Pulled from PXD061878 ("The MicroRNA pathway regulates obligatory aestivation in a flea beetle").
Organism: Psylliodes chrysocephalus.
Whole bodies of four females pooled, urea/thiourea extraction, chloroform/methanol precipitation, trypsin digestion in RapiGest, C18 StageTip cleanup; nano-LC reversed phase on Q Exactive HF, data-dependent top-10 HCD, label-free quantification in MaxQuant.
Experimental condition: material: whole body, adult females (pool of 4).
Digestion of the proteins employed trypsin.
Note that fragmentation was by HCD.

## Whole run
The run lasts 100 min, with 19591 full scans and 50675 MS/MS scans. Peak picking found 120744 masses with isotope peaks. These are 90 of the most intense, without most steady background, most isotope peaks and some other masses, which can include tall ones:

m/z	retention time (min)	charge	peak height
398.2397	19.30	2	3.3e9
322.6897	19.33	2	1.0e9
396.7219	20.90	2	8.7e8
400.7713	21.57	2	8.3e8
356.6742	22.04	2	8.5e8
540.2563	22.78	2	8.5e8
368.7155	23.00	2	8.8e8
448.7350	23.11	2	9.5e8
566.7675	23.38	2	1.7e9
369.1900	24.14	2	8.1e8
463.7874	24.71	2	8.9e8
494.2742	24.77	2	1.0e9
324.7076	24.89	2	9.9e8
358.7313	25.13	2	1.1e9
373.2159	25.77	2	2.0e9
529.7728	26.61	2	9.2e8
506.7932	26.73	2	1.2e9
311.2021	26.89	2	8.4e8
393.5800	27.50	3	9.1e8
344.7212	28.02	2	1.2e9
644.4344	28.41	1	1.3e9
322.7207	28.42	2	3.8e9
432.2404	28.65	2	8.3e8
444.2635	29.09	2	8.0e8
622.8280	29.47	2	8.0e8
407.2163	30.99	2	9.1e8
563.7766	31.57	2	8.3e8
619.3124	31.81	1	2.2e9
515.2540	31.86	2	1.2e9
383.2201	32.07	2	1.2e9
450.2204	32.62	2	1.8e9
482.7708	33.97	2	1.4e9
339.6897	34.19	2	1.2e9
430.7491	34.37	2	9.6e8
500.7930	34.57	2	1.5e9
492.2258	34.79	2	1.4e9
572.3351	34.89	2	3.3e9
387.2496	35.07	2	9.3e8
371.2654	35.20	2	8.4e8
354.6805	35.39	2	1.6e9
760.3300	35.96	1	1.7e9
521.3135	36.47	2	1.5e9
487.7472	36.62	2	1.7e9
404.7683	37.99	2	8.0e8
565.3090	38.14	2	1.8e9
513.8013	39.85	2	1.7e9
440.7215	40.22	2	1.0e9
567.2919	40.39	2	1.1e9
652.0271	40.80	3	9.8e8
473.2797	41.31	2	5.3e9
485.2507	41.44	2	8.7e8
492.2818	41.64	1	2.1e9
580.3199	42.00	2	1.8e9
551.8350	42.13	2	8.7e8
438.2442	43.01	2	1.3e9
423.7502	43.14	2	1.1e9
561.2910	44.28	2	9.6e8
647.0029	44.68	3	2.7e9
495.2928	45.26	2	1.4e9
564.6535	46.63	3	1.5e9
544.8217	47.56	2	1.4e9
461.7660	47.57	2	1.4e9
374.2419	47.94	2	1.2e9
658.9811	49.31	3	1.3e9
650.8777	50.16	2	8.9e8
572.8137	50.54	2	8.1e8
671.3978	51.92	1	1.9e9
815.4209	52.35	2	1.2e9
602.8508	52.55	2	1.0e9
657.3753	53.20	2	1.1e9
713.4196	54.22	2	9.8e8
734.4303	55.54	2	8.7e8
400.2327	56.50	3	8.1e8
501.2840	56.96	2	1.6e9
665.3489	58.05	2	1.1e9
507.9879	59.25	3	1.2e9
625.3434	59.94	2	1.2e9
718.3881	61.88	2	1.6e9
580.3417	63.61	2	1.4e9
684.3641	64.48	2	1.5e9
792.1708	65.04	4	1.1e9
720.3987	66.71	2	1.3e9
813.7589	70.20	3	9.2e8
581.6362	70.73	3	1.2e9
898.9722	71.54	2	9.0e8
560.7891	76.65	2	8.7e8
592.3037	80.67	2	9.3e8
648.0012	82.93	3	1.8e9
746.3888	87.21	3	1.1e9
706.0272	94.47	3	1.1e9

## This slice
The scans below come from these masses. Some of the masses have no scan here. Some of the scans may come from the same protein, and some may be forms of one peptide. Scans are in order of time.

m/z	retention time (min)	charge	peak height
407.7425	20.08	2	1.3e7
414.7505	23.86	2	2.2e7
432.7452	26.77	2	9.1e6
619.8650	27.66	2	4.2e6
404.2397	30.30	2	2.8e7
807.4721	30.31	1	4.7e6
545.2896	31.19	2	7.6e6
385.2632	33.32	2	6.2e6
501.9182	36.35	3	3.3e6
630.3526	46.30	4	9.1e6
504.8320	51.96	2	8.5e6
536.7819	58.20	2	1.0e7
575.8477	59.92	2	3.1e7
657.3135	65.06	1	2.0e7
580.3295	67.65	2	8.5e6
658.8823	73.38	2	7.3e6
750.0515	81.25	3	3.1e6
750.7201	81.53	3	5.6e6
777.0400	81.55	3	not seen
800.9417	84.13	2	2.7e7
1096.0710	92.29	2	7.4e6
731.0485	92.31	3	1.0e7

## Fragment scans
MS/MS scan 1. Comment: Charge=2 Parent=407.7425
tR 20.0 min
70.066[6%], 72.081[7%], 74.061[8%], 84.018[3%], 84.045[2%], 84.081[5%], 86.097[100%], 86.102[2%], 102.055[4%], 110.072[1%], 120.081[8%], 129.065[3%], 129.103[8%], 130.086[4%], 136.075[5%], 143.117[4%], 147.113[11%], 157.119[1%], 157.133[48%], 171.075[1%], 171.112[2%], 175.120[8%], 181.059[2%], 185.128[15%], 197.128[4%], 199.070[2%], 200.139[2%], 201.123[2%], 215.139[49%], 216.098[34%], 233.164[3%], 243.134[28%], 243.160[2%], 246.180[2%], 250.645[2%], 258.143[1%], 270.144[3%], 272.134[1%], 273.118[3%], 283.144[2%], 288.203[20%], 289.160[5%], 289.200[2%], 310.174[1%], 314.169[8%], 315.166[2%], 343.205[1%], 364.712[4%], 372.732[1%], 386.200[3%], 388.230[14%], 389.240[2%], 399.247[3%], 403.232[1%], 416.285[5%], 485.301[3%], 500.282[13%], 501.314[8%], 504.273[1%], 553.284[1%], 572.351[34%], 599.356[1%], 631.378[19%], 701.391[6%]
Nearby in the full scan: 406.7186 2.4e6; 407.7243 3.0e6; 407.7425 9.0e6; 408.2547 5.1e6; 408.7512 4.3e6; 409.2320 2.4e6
Shortlist:
1. LEAIVNR 0.99
Protein: 26S proteasome non-ATPase regulatory subunit 1 (PSYICH_LOCUS12569, A0A9P0D726)
What each peak is:
  175.12 y1
  289.16 y2
  388.23 y3
  501.31 y4
  572.35 y5
  701.39 y6
  243.13 b2
  314.17 b3
  272.13 y2-NH3
  215.14 a2
  157.13 int(AI-CO)
  185.13 int(AI)
  72.08 immonium V
  84.05 immonium E-H2O
  86.10 immonium L/I
  102.06 immonium E

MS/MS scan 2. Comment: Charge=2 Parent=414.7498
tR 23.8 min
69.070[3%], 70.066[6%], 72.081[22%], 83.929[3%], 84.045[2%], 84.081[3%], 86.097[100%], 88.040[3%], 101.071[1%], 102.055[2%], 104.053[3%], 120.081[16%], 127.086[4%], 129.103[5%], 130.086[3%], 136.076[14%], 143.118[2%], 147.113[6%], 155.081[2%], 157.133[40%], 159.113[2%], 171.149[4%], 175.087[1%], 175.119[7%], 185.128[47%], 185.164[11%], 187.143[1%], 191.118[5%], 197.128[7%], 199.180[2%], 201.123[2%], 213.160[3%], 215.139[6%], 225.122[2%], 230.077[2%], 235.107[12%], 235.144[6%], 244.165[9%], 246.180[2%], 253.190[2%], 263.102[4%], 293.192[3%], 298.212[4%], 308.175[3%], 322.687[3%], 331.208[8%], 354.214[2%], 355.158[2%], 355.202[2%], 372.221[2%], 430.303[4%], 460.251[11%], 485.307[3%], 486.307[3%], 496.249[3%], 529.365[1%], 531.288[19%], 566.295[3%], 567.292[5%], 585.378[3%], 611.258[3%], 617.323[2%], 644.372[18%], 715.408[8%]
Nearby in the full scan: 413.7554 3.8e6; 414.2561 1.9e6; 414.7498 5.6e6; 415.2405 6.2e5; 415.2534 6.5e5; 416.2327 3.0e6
Shortlist:
1. IALAEGVR 0.99
Protein: 26S proteasome non-ATPase regulatory subunit 1 (PSYICH_LOCUS12569, A0A9P0D726)
What each peak is:
  175.12 y1
  331.21 y3
  460.25 y4
  531.29 y5
  644.37 y6
  322.69 y6^2
  715.41 y7
  185.13 b2
  298.21 b3
  157.13 a2
  72.08 immonium V
  84.05 immonium E-H2O
  86.10 immonium L/I
  102.06 immonium E

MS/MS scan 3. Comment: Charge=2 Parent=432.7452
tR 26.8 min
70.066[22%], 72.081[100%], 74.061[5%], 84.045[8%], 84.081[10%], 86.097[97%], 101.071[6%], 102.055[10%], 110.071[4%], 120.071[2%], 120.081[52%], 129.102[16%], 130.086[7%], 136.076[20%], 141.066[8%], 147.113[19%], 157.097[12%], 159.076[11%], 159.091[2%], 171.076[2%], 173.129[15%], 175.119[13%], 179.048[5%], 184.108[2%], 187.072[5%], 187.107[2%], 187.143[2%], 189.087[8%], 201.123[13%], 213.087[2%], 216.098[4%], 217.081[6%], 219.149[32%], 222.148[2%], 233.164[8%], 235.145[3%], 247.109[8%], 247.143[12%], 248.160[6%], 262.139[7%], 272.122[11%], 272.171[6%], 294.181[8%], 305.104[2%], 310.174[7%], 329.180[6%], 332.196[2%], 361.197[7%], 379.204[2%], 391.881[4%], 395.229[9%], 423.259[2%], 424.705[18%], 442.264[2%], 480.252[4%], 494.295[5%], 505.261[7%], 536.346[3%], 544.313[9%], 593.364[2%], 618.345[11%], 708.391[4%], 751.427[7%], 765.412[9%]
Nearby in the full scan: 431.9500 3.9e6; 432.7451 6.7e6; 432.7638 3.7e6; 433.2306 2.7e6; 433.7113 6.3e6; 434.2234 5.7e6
Shortlist:
1. VGDVVTFK 0.99
Protein: Integrin beta (PSYICH_LOCUS2908, A0A9P0CKE1)
What each peak is:
  147.11 y1
  294.18 y2
  395.23 y3
  494.30 y4
  593.36 y5
  708.39 y6
  765.41 y7
  157.10 b2
  272.12 b3
  130.09 y1-NH3
  129.10 a2
  72.08 immonium V
  74.06 immonium T
  84.08 immonium K-NH3
  120.08 immonium F

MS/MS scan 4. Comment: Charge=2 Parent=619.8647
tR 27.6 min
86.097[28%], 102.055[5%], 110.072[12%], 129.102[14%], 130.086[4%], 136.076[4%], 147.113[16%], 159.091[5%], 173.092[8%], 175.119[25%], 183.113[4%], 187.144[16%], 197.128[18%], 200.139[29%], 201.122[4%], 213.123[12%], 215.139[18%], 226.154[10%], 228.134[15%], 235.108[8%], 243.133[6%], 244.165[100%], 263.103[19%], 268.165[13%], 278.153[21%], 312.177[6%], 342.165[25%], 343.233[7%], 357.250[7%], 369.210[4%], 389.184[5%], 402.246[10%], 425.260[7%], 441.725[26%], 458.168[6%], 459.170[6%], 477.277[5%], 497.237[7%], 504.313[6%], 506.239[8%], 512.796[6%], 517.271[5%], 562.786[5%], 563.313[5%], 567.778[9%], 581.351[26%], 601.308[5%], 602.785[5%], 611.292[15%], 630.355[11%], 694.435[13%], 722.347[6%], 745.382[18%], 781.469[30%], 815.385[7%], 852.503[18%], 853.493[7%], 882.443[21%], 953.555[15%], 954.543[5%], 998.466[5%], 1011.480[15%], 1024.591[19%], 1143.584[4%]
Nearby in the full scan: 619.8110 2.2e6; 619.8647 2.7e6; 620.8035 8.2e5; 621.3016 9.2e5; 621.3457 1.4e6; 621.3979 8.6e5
Shortlist:
1. LTATASLGVIHR 0.99
Protein: 26S proteasome non-ATPase regulatory subunit 1 (PSYICH_LOCUS12569, A0A9P0D726)
What each peak is:
  175.12 y1
  312.18 y2
  425.26 y3
  581.35 y5
  694.44 y6
  781.47 y7
  852.50 y8
  953.56 y9
  477.28 y9^2
  1024.59 y10
  512.80 y10^2
  563.31 y11^2
  215.14 b2
  197.13 b2-H2O
  268.17 b3-H2O
  369.21 b4-H2O
  187.14 a2
  86.10 immonium L/I
  110.07 immonium H
Probably co-isolated: NLEHDLDNIR, 2+, precursor 619.81. Ions: b2 228.13, y3 402.25, y4 517.27, y5 630.36, b6 722.35, y6 745.38, y7 882.44, y8 1011.48

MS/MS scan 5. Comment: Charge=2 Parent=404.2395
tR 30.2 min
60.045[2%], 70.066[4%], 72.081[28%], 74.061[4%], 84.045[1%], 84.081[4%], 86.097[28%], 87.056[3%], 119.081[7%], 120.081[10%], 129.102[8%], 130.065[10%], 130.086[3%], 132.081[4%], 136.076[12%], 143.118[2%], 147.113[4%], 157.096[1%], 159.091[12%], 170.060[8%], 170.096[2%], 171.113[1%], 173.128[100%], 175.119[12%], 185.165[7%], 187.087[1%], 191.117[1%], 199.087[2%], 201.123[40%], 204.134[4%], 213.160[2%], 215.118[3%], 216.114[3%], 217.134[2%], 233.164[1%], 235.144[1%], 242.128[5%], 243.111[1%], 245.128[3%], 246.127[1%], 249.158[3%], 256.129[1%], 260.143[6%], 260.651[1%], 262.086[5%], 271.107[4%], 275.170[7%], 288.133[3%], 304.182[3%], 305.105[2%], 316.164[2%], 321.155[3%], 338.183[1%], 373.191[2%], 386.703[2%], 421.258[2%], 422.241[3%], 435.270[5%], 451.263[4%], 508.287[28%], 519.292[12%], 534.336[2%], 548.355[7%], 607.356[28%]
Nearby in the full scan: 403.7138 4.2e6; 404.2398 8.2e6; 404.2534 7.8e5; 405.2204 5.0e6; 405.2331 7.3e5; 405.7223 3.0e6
Shortlist:
1. SLVGLYR 0.95
Protein: 26S proteasome non-ATPase regulatory subunit 1 (PSYICH_LOCUS12569, A0A9P0D726)
What each peak is:
  175.12 y1
  338.18 y2
  451.26 y3
  508.29 y4
  607.36 y5
  304.18 y5^2
  201.12 b2
  321.16 y2-NH3
  60.05 a1
  173.13 a2
  129.10 int(VG-CO)
  143.12 int(GL-CO)
  157.10 int(VG)
  171.11 int(GL)
  185.17 int(LV-CO)
  213.16 int(LV)
  72.08 immonium V
  86.10 immonium L/I
  136.08 immonium Y

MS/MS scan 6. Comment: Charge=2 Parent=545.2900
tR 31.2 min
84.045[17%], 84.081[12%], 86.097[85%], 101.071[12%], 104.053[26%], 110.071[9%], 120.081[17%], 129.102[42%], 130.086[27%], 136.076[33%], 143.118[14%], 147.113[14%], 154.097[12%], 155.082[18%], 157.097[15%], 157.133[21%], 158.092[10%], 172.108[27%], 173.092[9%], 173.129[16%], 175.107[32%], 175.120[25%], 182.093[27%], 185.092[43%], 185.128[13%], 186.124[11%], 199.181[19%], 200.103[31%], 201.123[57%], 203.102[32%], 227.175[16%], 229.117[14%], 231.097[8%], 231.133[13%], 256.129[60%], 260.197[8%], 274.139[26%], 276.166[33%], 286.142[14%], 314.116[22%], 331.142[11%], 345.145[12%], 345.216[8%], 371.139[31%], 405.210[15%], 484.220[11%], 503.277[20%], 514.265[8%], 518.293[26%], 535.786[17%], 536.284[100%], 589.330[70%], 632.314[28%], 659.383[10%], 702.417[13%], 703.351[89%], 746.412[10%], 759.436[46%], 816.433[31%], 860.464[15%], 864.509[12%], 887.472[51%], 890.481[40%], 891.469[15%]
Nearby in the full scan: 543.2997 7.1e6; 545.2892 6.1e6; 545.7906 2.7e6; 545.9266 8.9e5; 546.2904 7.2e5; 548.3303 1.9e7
Shortlist:
1. QAMGLALETR 0.99
Protein: 26S proteasome non-ATPase regulatory subunit 1 (PSYICH_LOCUS12569, A0A9P0D726)
What each peak is:
  175.12 y1
  276.17 y2
  405.21 y3
  518.29 y4
  589.33 y5
  702.42 y6
  759.44 y7
  890.48 y8
  200.10 b2
  331.14 b3
  158.09 y1-NH3
  182.09 b2-H2O
  314.12 b3-NH3
  371.14 b4-NH3
  484.22 b5-NH3
  101.07 a1
  172.11 a2
  536.28 precursor-H2O^2
  157.13 int(LA-CO)
  185.13 int(LA)
  203.10 int(ET-CO)
  231.10 int(ET)
  84.05 immonium E-H2O
  86.10 immonium L/I
  104.05 immonium M

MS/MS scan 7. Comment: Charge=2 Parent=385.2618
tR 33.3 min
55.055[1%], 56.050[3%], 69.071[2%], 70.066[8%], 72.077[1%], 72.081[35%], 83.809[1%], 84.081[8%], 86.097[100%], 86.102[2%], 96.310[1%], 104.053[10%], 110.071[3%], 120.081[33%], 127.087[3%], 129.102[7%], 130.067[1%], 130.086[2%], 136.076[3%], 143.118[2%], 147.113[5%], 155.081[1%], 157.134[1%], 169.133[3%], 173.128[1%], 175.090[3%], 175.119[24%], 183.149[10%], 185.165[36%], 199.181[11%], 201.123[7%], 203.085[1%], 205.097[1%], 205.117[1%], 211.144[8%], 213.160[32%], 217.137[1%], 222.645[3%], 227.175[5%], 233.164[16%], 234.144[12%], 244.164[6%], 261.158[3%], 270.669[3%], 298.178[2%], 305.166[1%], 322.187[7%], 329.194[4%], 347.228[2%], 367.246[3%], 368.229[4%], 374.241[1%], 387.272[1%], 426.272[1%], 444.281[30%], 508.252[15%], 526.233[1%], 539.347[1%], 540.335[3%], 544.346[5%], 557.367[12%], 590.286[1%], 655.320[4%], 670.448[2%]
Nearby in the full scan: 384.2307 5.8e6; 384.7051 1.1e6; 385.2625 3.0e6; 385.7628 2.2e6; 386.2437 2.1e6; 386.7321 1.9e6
Shortlist:
1. VLIPLSK 0.99
Protein: NEDD8-activating enzyme E1 regulatory subunit (PSYICH_LOCUS3775, A0A9P0CMS0)
What each peak is:
  147.11 y1
  234.14 y2
  347.23 y3
  444.28 y4
  222.65 y4^2
  557.37 y5
  670.45 y6
  213.16 b2
  129.10 y1-H2O
  130.09 y1-NH3
  426.27 y4-H2O
  540.34 y5-NH3
  185.17 a2
  173.13 int(LS-CO)
  183.15 int(IP-CO)
  199.18 int(LI-CO)
  201.12 int(LS)
  211.14 int(IP)
  227.18 int(LI)
  298.18 int(PLS)
  70.07 immonium P
  72.08 immonium V
  84.08 immonium K-NH3
  86.10 immonium L/I

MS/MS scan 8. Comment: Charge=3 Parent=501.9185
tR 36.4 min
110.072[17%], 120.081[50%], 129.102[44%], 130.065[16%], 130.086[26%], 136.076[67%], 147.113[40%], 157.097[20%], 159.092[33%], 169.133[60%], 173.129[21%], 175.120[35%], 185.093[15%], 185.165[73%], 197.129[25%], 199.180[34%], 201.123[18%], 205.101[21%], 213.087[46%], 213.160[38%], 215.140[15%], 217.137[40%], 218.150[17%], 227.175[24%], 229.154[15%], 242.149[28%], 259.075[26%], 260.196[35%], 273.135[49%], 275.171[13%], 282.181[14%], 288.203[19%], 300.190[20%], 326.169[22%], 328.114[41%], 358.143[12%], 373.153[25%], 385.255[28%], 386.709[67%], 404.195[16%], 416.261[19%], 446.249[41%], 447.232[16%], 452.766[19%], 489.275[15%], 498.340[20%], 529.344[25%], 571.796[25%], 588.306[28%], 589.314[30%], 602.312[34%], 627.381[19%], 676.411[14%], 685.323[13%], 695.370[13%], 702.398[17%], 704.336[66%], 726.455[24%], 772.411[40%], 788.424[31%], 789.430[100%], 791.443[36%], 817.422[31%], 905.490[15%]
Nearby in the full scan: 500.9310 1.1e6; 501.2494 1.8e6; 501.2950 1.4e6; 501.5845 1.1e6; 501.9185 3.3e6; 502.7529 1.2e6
Shortlist:
1. NWPVDHQFYVAK 0.55
Protein: CREG-like beta-barrel domain-containing protein (PSYICH_LOCUS13491, A0A9P0D865), if the peptide is right
What each peak is:
  147.11 y1
  218.15 y2
  602.31 y10^2
  129.10 y1-H2O
  130.09 y1-NH3
  201.12 y2-NH3
  300.19 y3-NH3
  273.14 a2
  110.07 immonium H
  120.08 immonium F
  136.08 immonium Y
  159.09 immonium W

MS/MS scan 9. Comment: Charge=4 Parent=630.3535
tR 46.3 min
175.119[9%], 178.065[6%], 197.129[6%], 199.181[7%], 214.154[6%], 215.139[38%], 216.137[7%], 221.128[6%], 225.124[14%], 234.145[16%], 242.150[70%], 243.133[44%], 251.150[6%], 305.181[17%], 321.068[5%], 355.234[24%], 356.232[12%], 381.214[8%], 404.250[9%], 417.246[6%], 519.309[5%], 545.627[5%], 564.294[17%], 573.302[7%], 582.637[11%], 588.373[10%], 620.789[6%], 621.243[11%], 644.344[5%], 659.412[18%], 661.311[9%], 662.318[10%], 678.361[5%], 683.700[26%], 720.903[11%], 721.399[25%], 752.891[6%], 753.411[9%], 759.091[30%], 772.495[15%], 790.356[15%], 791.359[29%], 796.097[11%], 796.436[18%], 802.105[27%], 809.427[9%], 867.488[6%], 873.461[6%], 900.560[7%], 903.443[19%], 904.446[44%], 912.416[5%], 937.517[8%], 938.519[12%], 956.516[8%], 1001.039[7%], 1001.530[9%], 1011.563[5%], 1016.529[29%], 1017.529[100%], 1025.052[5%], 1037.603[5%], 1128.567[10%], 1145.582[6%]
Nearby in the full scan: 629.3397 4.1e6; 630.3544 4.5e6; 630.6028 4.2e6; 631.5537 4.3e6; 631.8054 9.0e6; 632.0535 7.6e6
Shortlist:
1. IEILHEDKVFQQHQLAALVASK picked at isotope +1 0.99
Protein: 26S proteasome non-ATPase regulatory subunit 1 (PSYICH_LOCUS12569, A0A9P0D726)
What each peak is:
  234.15 y2
  305.18 y3
  404.25 y4
  588.37 y6
  659.41 y7
  772.50 y8
  900.56 y9
  1037.60 y10
  519.31 y10^2
  720.90 y13^2
  956.52 y17^2
  1025.05 y18^2
  683.70 y18^3
  721.40 y19^3
  759.09 y20^3
  802.11 y21^3
  243.13 b2
  809.43 b13^2
  873.46 b14^2
  582.64 b14^3
  1001.04 b17^2
  216.14 y2-H2O
  1016.53 y18-NH3^2
  225.12 b2-H2O
  215.14 a2
  214.15 int(QL-CO)
  242.15 int(QL)
  251.15 int(LH)
  355.23 int(AALV)

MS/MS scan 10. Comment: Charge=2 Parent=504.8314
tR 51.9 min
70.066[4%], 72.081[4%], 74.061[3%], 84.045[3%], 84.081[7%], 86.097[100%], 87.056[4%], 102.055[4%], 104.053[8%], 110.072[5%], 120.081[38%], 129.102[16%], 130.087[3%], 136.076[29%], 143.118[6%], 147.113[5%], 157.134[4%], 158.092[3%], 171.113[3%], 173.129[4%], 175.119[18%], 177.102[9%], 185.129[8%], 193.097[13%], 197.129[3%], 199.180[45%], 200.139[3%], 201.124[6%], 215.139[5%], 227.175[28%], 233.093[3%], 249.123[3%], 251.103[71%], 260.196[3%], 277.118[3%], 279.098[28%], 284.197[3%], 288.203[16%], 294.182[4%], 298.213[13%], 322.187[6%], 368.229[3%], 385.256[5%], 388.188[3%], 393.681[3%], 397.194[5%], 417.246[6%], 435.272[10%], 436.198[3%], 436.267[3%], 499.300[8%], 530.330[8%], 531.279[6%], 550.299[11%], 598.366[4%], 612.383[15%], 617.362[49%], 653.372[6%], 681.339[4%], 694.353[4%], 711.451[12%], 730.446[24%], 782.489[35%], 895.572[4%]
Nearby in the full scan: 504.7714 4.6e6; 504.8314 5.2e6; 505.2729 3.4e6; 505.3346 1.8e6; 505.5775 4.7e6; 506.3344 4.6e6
Shortlist:
1. ILAVLNPLR 0.99
Protein: Protein YIPF (PSYICH_LOCUS2145, A0A9P0CI69)
What each peak is:
  175.12 y1
  288.20 y2
  385.26 y3
  499.30 y4
  612.38 y5
  711.45 y6
  782.49 y7
  895.57 y8
  227.18 b2
  298.21 b3
  158.09 y1-NH3
  368.23 y3-NH3
  199.18 a2
  143.12 int(AV-CO)
  157.13 int(LA-CO)
  171.11 int(AV)
  185.13 int(LA)
  284.20 int(LAV)
  70.07 immonium P
  72.08 immonium V
  86.10 immonium L/I
  87.06 immonium N
Probably co-isolated: DYISLELR, 2+, precursor 504.77. Ions: b2 279.10, y3 417.25, y4 530.33, y5 617.36, y6 730.45

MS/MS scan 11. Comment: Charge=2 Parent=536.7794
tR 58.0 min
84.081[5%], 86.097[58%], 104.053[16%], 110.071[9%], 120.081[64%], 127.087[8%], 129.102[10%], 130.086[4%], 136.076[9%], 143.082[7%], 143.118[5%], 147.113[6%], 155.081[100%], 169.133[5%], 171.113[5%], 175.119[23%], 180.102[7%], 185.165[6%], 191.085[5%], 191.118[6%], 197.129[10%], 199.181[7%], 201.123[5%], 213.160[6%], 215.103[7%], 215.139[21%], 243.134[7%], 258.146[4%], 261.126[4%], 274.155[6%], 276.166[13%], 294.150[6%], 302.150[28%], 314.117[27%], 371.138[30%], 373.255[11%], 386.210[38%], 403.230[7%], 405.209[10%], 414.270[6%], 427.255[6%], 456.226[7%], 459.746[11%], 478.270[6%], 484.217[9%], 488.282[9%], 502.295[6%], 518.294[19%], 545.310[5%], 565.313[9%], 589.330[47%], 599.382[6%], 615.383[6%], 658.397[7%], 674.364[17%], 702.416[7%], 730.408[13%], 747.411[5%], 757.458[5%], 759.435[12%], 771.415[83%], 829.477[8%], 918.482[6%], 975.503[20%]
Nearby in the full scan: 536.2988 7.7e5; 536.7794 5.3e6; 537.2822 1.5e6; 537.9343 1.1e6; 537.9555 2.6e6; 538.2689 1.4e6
Compared with scan 6, this peptide measures about 17.02 Da lighter. Shared peaks include scan 6's y1, y2, y3, y4, y5, y6 and y7. Moved by the same mass: that scan's b3 to 314.12.
Shortlist:
1. [Gln->pyro-Glu]-QAMGLALETR 0.90
Protein: 26S proteasome non-ATPase regulatory subunit 1 (PSYICH_LOCUS12569, A0A9P0D726)
What each peak is:
  175.12 y1
  276.17 y2
  405.21 y3
  518.29 y4
  589.33 y5
  702.42 y6
  759.44 y7
  314.12 b3
  371.14 b4
  484.22 b5
  155.08 a2
  456.23 a5
  427.26 int(LALE)
  86.10 immonium L/I
  104.05 immonium M

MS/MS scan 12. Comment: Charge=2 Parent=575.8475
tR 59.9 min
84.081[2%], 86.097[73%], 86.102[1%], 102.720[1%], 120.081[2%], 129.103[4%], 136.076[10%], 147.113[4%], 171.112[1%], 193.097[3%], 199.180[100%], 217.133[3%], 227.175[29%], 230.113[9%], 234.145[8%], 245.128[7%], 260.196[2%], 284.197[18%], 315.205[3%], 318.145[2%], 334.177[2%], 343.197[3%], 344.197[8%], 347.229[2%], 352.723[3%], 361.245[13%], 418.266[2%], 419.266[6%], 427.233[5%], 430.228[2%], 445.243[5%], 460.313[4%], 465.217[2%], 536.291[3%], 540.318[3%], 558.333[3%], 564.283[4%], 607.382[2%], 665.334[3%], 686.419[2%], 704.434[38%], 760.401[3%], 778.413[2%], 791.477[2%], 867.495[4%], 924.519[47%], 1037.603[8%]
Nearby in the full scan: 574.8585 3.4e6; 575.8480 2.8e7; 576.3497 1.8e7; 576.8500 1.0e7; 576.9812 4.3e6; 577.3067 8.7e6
Shortlist:
1. IIGYPFVTLK 0.99
Protein: CREG-like beta-barrel domain-containing protein (PSYICH_LOCUS13491, A0A9P0D865)
What each peak is:
  147.11 y1
  260.20 y2
  361.25 y3
  460.31 y4
  607.38 y5
  704.43 y6
  352.72 y6^2
  867.50 y7
  924.52 y8
  1037.60 y9
  227.18 b2
  284.20 b3
  129.10 y1-H2O
  686.42 y6-H2O
  199.18 a2
  171.11 int(IG)
  217.13 int(PF-CO)
  245.13 int(PF)
  318.15 int(GYP)
  334.18 int(IGY)
  344.20 int(PFV)
  445.24 int(PFVT)
  465.22 int(GYPF)
  558.33 int(PFVTL)
  84.08 immonium K-NH3
  86.10 immonium L/I
  120.08 immonium F
  136.08 immonium Y

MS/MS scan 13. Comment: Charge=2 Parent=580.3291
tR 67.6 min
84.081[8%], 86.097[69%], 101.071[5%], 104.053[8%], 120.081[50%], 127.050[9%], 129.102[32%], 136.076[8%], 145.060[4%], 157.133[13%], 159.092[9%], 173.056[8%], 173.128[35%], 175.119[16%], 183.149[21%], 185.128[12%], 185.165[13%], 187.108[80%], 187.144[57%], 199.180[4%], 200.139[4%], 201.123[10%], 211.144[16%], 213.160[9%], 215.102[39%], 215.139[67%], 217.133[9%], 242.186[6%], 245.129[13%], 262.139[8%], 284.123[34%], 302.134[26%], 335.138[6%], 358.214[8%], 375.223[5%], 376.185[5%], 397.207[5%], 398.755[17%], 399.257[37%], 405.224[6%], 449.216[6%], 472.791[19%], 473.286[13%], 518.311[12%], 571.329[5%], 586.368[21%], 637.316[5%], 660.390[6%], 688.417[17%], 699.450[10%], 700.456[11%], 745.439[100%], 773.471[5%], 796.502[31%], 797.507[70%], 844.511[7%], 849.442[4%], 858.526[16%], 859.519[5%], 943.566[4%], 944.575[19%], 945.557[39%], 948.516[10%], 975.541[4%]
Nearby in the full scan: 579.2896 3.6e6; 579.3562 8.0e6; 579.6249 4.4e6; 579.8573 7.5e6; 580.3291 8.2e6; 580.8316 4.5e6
Shortlist:
1. DVSIGGIIMVR 0.99
Protein: 26S proteasome non-ATPase regulatory subunit 1 (PSYICH_LOCUS12569, A0A9P0D726)
What each peak is:
  175.12 y1
  405.22 y3
  518.31 y4
  688.42 y6
  745.44 y7
  858.53 y8
  945.56 y9
  473.29 y9^2
  215.10 b2
  302.13 b3
  284.12 b3-H2O
  397.21 b4-H2O
  187.11 a2
  571.33 precursor-H2O^2
  358.21 int(IIM)
  86.10 immonium L/I
  104.05 immonium M
Probably co-isolated: TLFPIIANLR, 2+, precursor 579.36. Ions: b2 215.14, y5 586.37, y6 699.45, y7 796.50, y8 943.57

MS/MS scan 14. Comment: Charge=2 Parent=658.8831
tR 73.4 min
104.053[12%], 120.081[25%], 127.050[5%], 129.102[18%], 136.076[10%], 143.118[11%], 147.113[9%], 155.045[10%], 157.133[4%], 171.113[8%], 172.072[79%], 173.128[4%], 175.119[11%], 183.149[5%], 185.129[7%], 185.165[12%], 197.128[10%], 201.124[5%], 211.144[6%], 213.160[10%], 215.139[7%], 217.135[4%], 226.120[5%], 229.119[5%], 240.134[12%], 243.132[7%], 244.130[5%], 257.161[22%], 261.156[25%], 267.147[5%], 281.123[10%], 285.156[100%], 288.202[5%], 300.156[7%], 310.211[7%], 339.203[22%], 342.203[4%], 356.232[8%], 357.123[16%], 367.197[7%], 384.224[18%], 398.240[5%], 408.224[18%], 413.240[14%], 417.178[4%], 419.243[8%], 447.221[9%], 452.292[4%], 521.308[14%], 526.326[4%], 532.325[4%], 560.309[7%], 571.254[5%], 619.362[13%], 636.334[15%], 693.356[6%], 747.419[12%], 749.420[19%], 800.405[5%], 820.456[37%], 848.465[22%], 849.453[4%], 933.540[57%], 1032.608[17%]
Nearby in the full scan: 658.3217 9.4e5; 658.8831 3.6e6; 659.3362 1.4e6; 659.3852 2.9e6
Shortlist:
1. GNLVLAIDLFNK 0.99
Protein: Mitochondrial import receptor subunit TOM70 (PSYICH_LOCUS605, A0A9P0G6I2)
What each peak is:
  147.11 y1
  261.16 y2
  408.22 y3
  521.31 y4
  636.33 y5
  749.42 y6
  820.46 y7
  933.54 y8
  1032.61 y9
  172.07 b2
  285.16 b3
  384.22 b4
  129.10 y1-H2O
  244.13 y2-NH3
  155.05 b2-NH3
  267.15 b3-H2O
  367.20 b4-NH3
  257.16 a3
  157.13 int(LA-CO)
  185.13 int(LA)
  185.17 int(LV-CO)
  201.12 int(ID-CO)
  213.16 int(LV)
  229.12 int(ID)
  300.16 int(AID)
  342.20 int(IDL)
  413.24 int(LAID)
  120.08 immonium F

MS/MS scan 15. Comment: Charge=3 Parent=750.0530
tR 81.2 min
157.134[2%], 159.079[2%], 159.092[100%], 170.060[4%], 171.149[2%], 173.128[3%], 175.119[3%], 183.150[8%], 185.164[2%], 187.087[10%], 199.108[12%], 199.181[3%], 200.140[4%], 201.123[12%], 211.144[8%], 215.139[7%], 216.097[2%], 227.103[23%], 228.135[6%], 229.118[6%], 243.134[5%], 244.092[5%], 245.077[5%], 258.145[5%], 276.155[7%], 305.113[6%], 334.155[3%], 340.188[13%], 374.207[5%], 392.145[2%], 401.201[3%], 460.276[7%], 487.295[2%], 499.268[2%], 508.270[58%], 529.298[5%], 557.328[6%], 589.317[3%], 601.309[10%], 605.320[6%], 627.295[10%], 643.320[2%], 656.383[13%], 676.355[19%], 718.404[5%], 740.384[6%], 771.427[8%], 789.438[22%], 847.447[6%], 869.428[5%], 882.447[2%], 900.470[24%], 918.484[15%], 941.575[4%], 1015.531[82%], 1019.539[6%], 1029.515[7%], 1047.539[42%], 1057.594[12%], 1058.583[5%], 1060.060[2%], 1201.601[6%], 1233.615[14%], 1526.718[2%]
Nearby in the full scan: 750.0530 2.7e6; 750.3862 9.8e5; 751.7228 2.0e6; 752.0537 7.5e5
Shortlist:
1. KLDSIVDEFWPEISEAIEK 0.99
Protein: 26S proteasome non-ATPase regulatory subunit 1 (PSYICH_LOCUS12569, A0A9P0D726)
What each peak is:
  276.16 y2
  460.28 y4
  589.32 y5
  676.36 y6
  789.44 y7
  918.48 y8
  1015.53 y9
  508.27 y9^2
  1201.60 y10
  601.31 y10^2
  557.33 b5
  771.43 b7
  900.47 b8
  1047.54 b9
  1233.62 b10
  258.15 y2-H2O
  499.27 y9-H2O^2
  340.19 b3-NH3
  882.45 b8-H2O
  1029.52 b9-H2O
  1019.54 a9
  173.13 int(SI-CO)
  199.11 int(PE-CO)
  201.12 int(SI)
  215.14 int(EI-CO)
  227.10 int(PE)
  229.12 int(LD)
  243.13 int(EI)
  245.08 int(DE)
  334.16 int(FW)
  392.15 int(DEF)
  401.20 int(ISEA)
  627.30 int(PEISEA)
  159.09 immonium W

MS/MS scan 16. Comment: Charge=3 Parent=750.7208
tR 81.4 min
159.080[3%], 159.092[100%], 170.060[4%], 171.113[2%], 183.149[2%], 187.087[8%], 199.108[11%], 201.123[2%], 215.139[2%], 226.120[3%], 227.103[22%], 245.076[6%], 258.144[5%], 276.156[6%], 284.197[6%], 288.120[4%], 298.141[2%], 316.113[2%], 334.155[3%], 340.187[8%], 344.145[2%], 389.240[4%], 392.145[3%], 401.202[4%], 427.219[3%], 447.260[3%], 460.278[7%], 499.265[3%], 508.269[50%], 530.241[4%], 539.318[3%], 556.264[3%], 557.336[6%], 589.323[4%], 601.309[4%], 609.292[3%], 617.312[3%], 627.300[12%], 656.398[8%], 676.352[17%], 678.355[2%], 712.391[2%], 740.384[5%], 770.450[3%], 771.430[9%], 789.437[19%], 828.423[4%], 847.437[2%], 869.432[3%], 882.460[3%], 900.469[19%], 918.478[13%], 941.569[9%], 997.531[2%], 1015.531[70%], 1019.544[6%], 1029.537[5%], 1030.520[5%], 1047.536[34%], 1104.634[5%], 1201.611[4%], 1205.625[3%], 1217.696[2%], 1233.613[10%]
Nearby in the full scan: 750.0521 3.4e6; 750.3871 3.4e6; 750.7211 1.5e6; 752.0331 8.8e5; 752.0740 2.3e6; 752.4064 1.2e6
Shortlist:
1. KLDSIVDEFWPEISEAIEK picked at isotope +2 0.99
Protein: 26S proteasome non-ATPase regulatory subunit 1 (PSYICH_LOCUS12569, A0A9P0D726)
What each peak is:
  276.16 y2
  389.24 y3
  460.28 y4
  589.32 y5
  676.35 y6
  789.44 y7
  918.48 y8
  1015.53 y9
  508.27 y9^2
  1201.61 y10
  601.31 y10^2
  557.34 b5
  656.40 b6
  771.43 b7
  900.47 b8
  1047.54 b9
  1233.61 b10
  617.31 b10^2
  258.14 y2-H2O
  499.27 y9-H2O^2
  340.19 b3-NH3
  427.22 b4-NH3
  539.32 b5-H2O
  882.46 b8-H2O
  1019.54 a9
  1205.63 a10
  199.11 int(PE-CO)
  201.12 int(SI)
  227.10 int(PE)
  245.08 int(DE)
  288.12 int(SEA)
  334.16 int(FW)
  344.15 int(VDE)
  392.15 int(DEF)
  401.20 int(ISEA)
  556.26 int(PEISE)
  627.30 int(PEISEA)
  159.09 immonium W

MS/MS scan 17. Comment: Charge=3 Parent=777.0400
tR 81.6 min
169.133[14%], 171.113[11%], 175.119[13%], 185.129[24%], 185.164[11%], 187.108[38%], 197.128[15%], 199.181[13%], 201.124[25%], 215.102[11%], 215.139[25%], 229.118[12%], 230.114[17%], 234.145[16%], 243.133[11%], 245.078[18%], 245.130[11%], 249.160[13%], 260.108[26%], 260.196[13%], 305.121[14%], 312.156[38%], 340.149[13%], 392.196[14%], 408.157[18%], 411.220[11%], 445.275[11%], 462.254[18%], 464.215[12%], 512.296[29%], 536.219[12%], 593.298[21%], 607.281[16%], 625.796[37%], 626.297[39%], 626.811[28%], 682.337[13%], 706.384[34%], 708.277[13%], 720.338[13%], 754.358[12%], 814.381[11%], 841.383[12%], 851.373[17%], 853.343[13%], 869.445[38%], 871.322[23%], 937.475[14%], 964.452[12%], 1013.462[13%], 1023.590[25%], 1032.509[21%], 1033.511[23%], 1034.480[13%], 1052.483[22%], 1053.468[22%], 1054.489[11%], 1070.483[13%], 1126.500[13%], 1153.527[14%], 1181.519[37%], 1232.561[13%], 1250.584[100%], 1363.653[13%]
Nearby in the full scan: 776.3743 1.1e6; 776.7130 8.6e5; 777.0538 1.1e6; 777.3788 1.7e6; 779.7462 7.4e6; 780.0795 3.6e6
Shortlist:
1. YTQAEDYPVDLYYLMDLSK picked at isotope +2 0.90
Protein: Integrin beta (PSYICH_LOCUS2908, A0A9P0CKE1)
What each peak is:
  234.15 y2
  462.25 y4
  593.30 y5
  706.38 y6
  869.45 y7
  1032.51 y8
  464.22 b4
  708.28 b6
  853.34 b7-H2O
  1033.51 y8 isotope

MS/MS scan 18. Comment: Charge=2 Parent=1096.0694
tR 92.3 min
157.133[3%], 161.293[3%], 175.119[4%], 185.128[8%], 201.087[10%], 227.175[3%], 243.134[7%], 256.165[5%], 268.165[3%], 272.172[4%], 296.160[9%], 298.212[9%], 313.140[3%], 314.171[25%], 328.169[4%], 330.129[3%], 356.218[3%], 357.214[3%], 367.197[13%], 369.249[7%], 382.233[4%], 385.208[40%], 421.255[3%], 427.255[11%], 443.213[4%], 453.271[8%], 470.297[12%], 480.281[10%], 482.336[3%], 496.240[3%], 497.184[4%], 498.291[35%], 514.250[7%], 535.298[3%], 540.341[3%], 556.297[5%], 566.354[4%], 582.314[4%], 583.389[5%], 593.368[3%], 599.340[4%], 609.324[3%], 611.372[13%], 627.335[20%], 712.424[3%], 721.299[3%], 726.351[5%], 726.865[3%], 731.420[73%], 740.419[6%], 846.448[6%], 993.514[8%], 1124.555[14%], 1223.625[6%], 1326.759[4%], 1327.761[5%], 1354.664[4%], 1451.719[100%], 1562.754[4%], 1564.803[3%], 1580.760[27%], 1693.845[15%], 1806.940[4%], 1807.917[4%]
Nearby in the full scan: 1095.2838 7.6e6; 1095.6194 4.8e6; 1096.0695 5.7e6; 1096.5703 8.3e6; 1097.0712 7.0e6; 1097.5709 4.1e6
Shortlist:
1. EAIALLEPMVMFDPVNFVR 0.99
Protein: 26S proteasome non-ATPase regulatory subunit 1 (PSYICH_LOCUS12569, A0A9P0D726)
What each peak is:
  175.12 y1
  421.26 y3
  535.30 y4
  731.42 y6
  846.45 y7
  993.51 y8
  1124.56 y9
  1223.63 y10
  1354.66 y11
  1451.72 y12
  1580.76 y13
  1693.85 y14
  1806.94 y15
  201.09 b2
  314.17 b3
  385.21 b4
  498.29 b5
  611.37 b6
  740.42 b7
  1562.75 y13-H2O
  296.16 b3-H2O
  367.20 b4-H2O
  480.28 b5-H2O
  593.37 b6-H2O
  357.21 a4
  470.30 a5
  712.42 a7
  157.13 int(AI-CO)
  185.13 int(AI)
  227.18 int(LL)
  243.13 int(LE)
  256.17 int(AIA)
  298.21 int(IAL)
  328.17 int(PMV)
  356.22 int(LLE)
  369.25 int(AIAL)
  427.26 int(ALLE)
  453.27 int(LLEP)

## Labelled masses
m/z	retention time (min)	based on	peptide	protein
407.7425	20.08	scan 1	LEAIVNR	26S proteasome non-ATPase regulatory subunit 1 (A0A9P0D726)
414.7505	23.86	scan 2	IALAEGVR	26S proteasome non-ATPase regulatory subunit 1 (A0A9P0D726)
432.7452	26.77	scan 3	VGDVVTFK	Integrin beta (A0A9P0CKE1)
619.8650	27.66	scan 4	LTATASLGVIHR	26S proteasome non-ATPase regulatory subunit 1 (A0A9P0D726)
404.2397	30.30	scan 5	SLVGLYR	26S proteasome non-ATPase regulatory subunit 1 (A0A9P0D726)
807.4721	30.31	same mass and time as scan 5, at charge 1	SLVGLYR	26S proteasome non-ATPase regulatory subunit 1 (A0A9P0D726)
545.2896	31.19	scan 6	QAMGLALETR	26S proteasome non-ATPase regulatory subunit 1 (A0A9P0D726)
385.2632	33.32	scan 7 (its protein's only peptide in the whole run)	VLIPLSK	NEDD8-activating enzyme E1 regulatory subunit (A0A9P0CMS0) (rests on one peptide)
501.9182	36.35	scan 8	NWPVDHQFYVAK (uncertain)	CREG-like beta-barrel domain-containing protein (A0A9P0D865), if the peptide is right
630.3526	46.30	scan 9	IEILHEDKVFQQHQLAALVASK picked at isotope +1	26S proteasome non-ATPase regulatory subunit 1 (A0A9P0D726)
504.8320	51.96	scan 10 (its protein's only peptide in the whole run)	ILAVLNPLR	Protein YIPF (A0A9P0CI69) (rests on one peptide)
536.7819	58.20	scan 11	[Gln->pyro-Glu]-QAMGLALETR	26S proteasome non-ATPase regulatory subunit 1 (A0A9P0D726)
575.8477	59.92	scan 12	IIGYPFVTLK	CREG-like beta-barrel domain-containing protein (A0A9P0D865)
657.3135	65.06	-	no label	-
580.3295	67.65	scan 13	DVSIGGIIMVR	26S proteasome non-ATPase regulatory subunit 1 (A0A9P0D726)
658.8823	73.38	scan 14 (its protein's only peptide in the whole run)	GNLVLAIDLFNK	Mitochondrial import receptor subunit TOM70 (A0A9P0G6I2) (rests on one peptide)
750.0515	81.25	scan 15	KLDSIVDEFWPEISEAIEK	26S proteasome non-ATPase regulatory subunit 1 (A0A9P0D726)
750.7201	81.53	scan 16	KLDSIVDEFWPEISEAIEK picked at isotope +2	26S proteasome non-ATPase regulatory subunit 1 (A0A9P0D726)
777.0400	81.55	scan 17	YTQAEDYPVDLYYLMDLSK picked at isotope +2	Integrin beta (A0A9P0CKE1)
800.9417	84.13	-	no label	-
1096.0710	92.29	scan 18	EAIALLEPMVMFDPVNFVR	26S proteasome non-ATPase regulatory subunit 1 (A0A9P0D726)
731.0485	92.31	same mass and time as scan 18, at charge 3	EAIALLEPMVMFDPVNFVR	26S proteasome non-ATPase regulatory subunit 1 (A0A9P0D726)

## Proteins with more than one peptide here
- Scans 1, 2, 4, 5, 6, 9, 11, 13, 15, 16 and 18: 9 peptides of 26S proteasome non-ATPase regulatory subunit 1 (PSYICH_LOCUS12569, A0A9P0D726). These scans cover residues 27-67, 114-121, 130-136, 149-158, 200-206, 414-425, 679-697 and 959-969 of its 1006 residues.
- Scans 3 and 17: 2 peptides of Integrin beta (PSYICH_LOCUS2908, A0A9P0CKE1). These scans cover residues 187-205 and 469-476 of its 862 residues.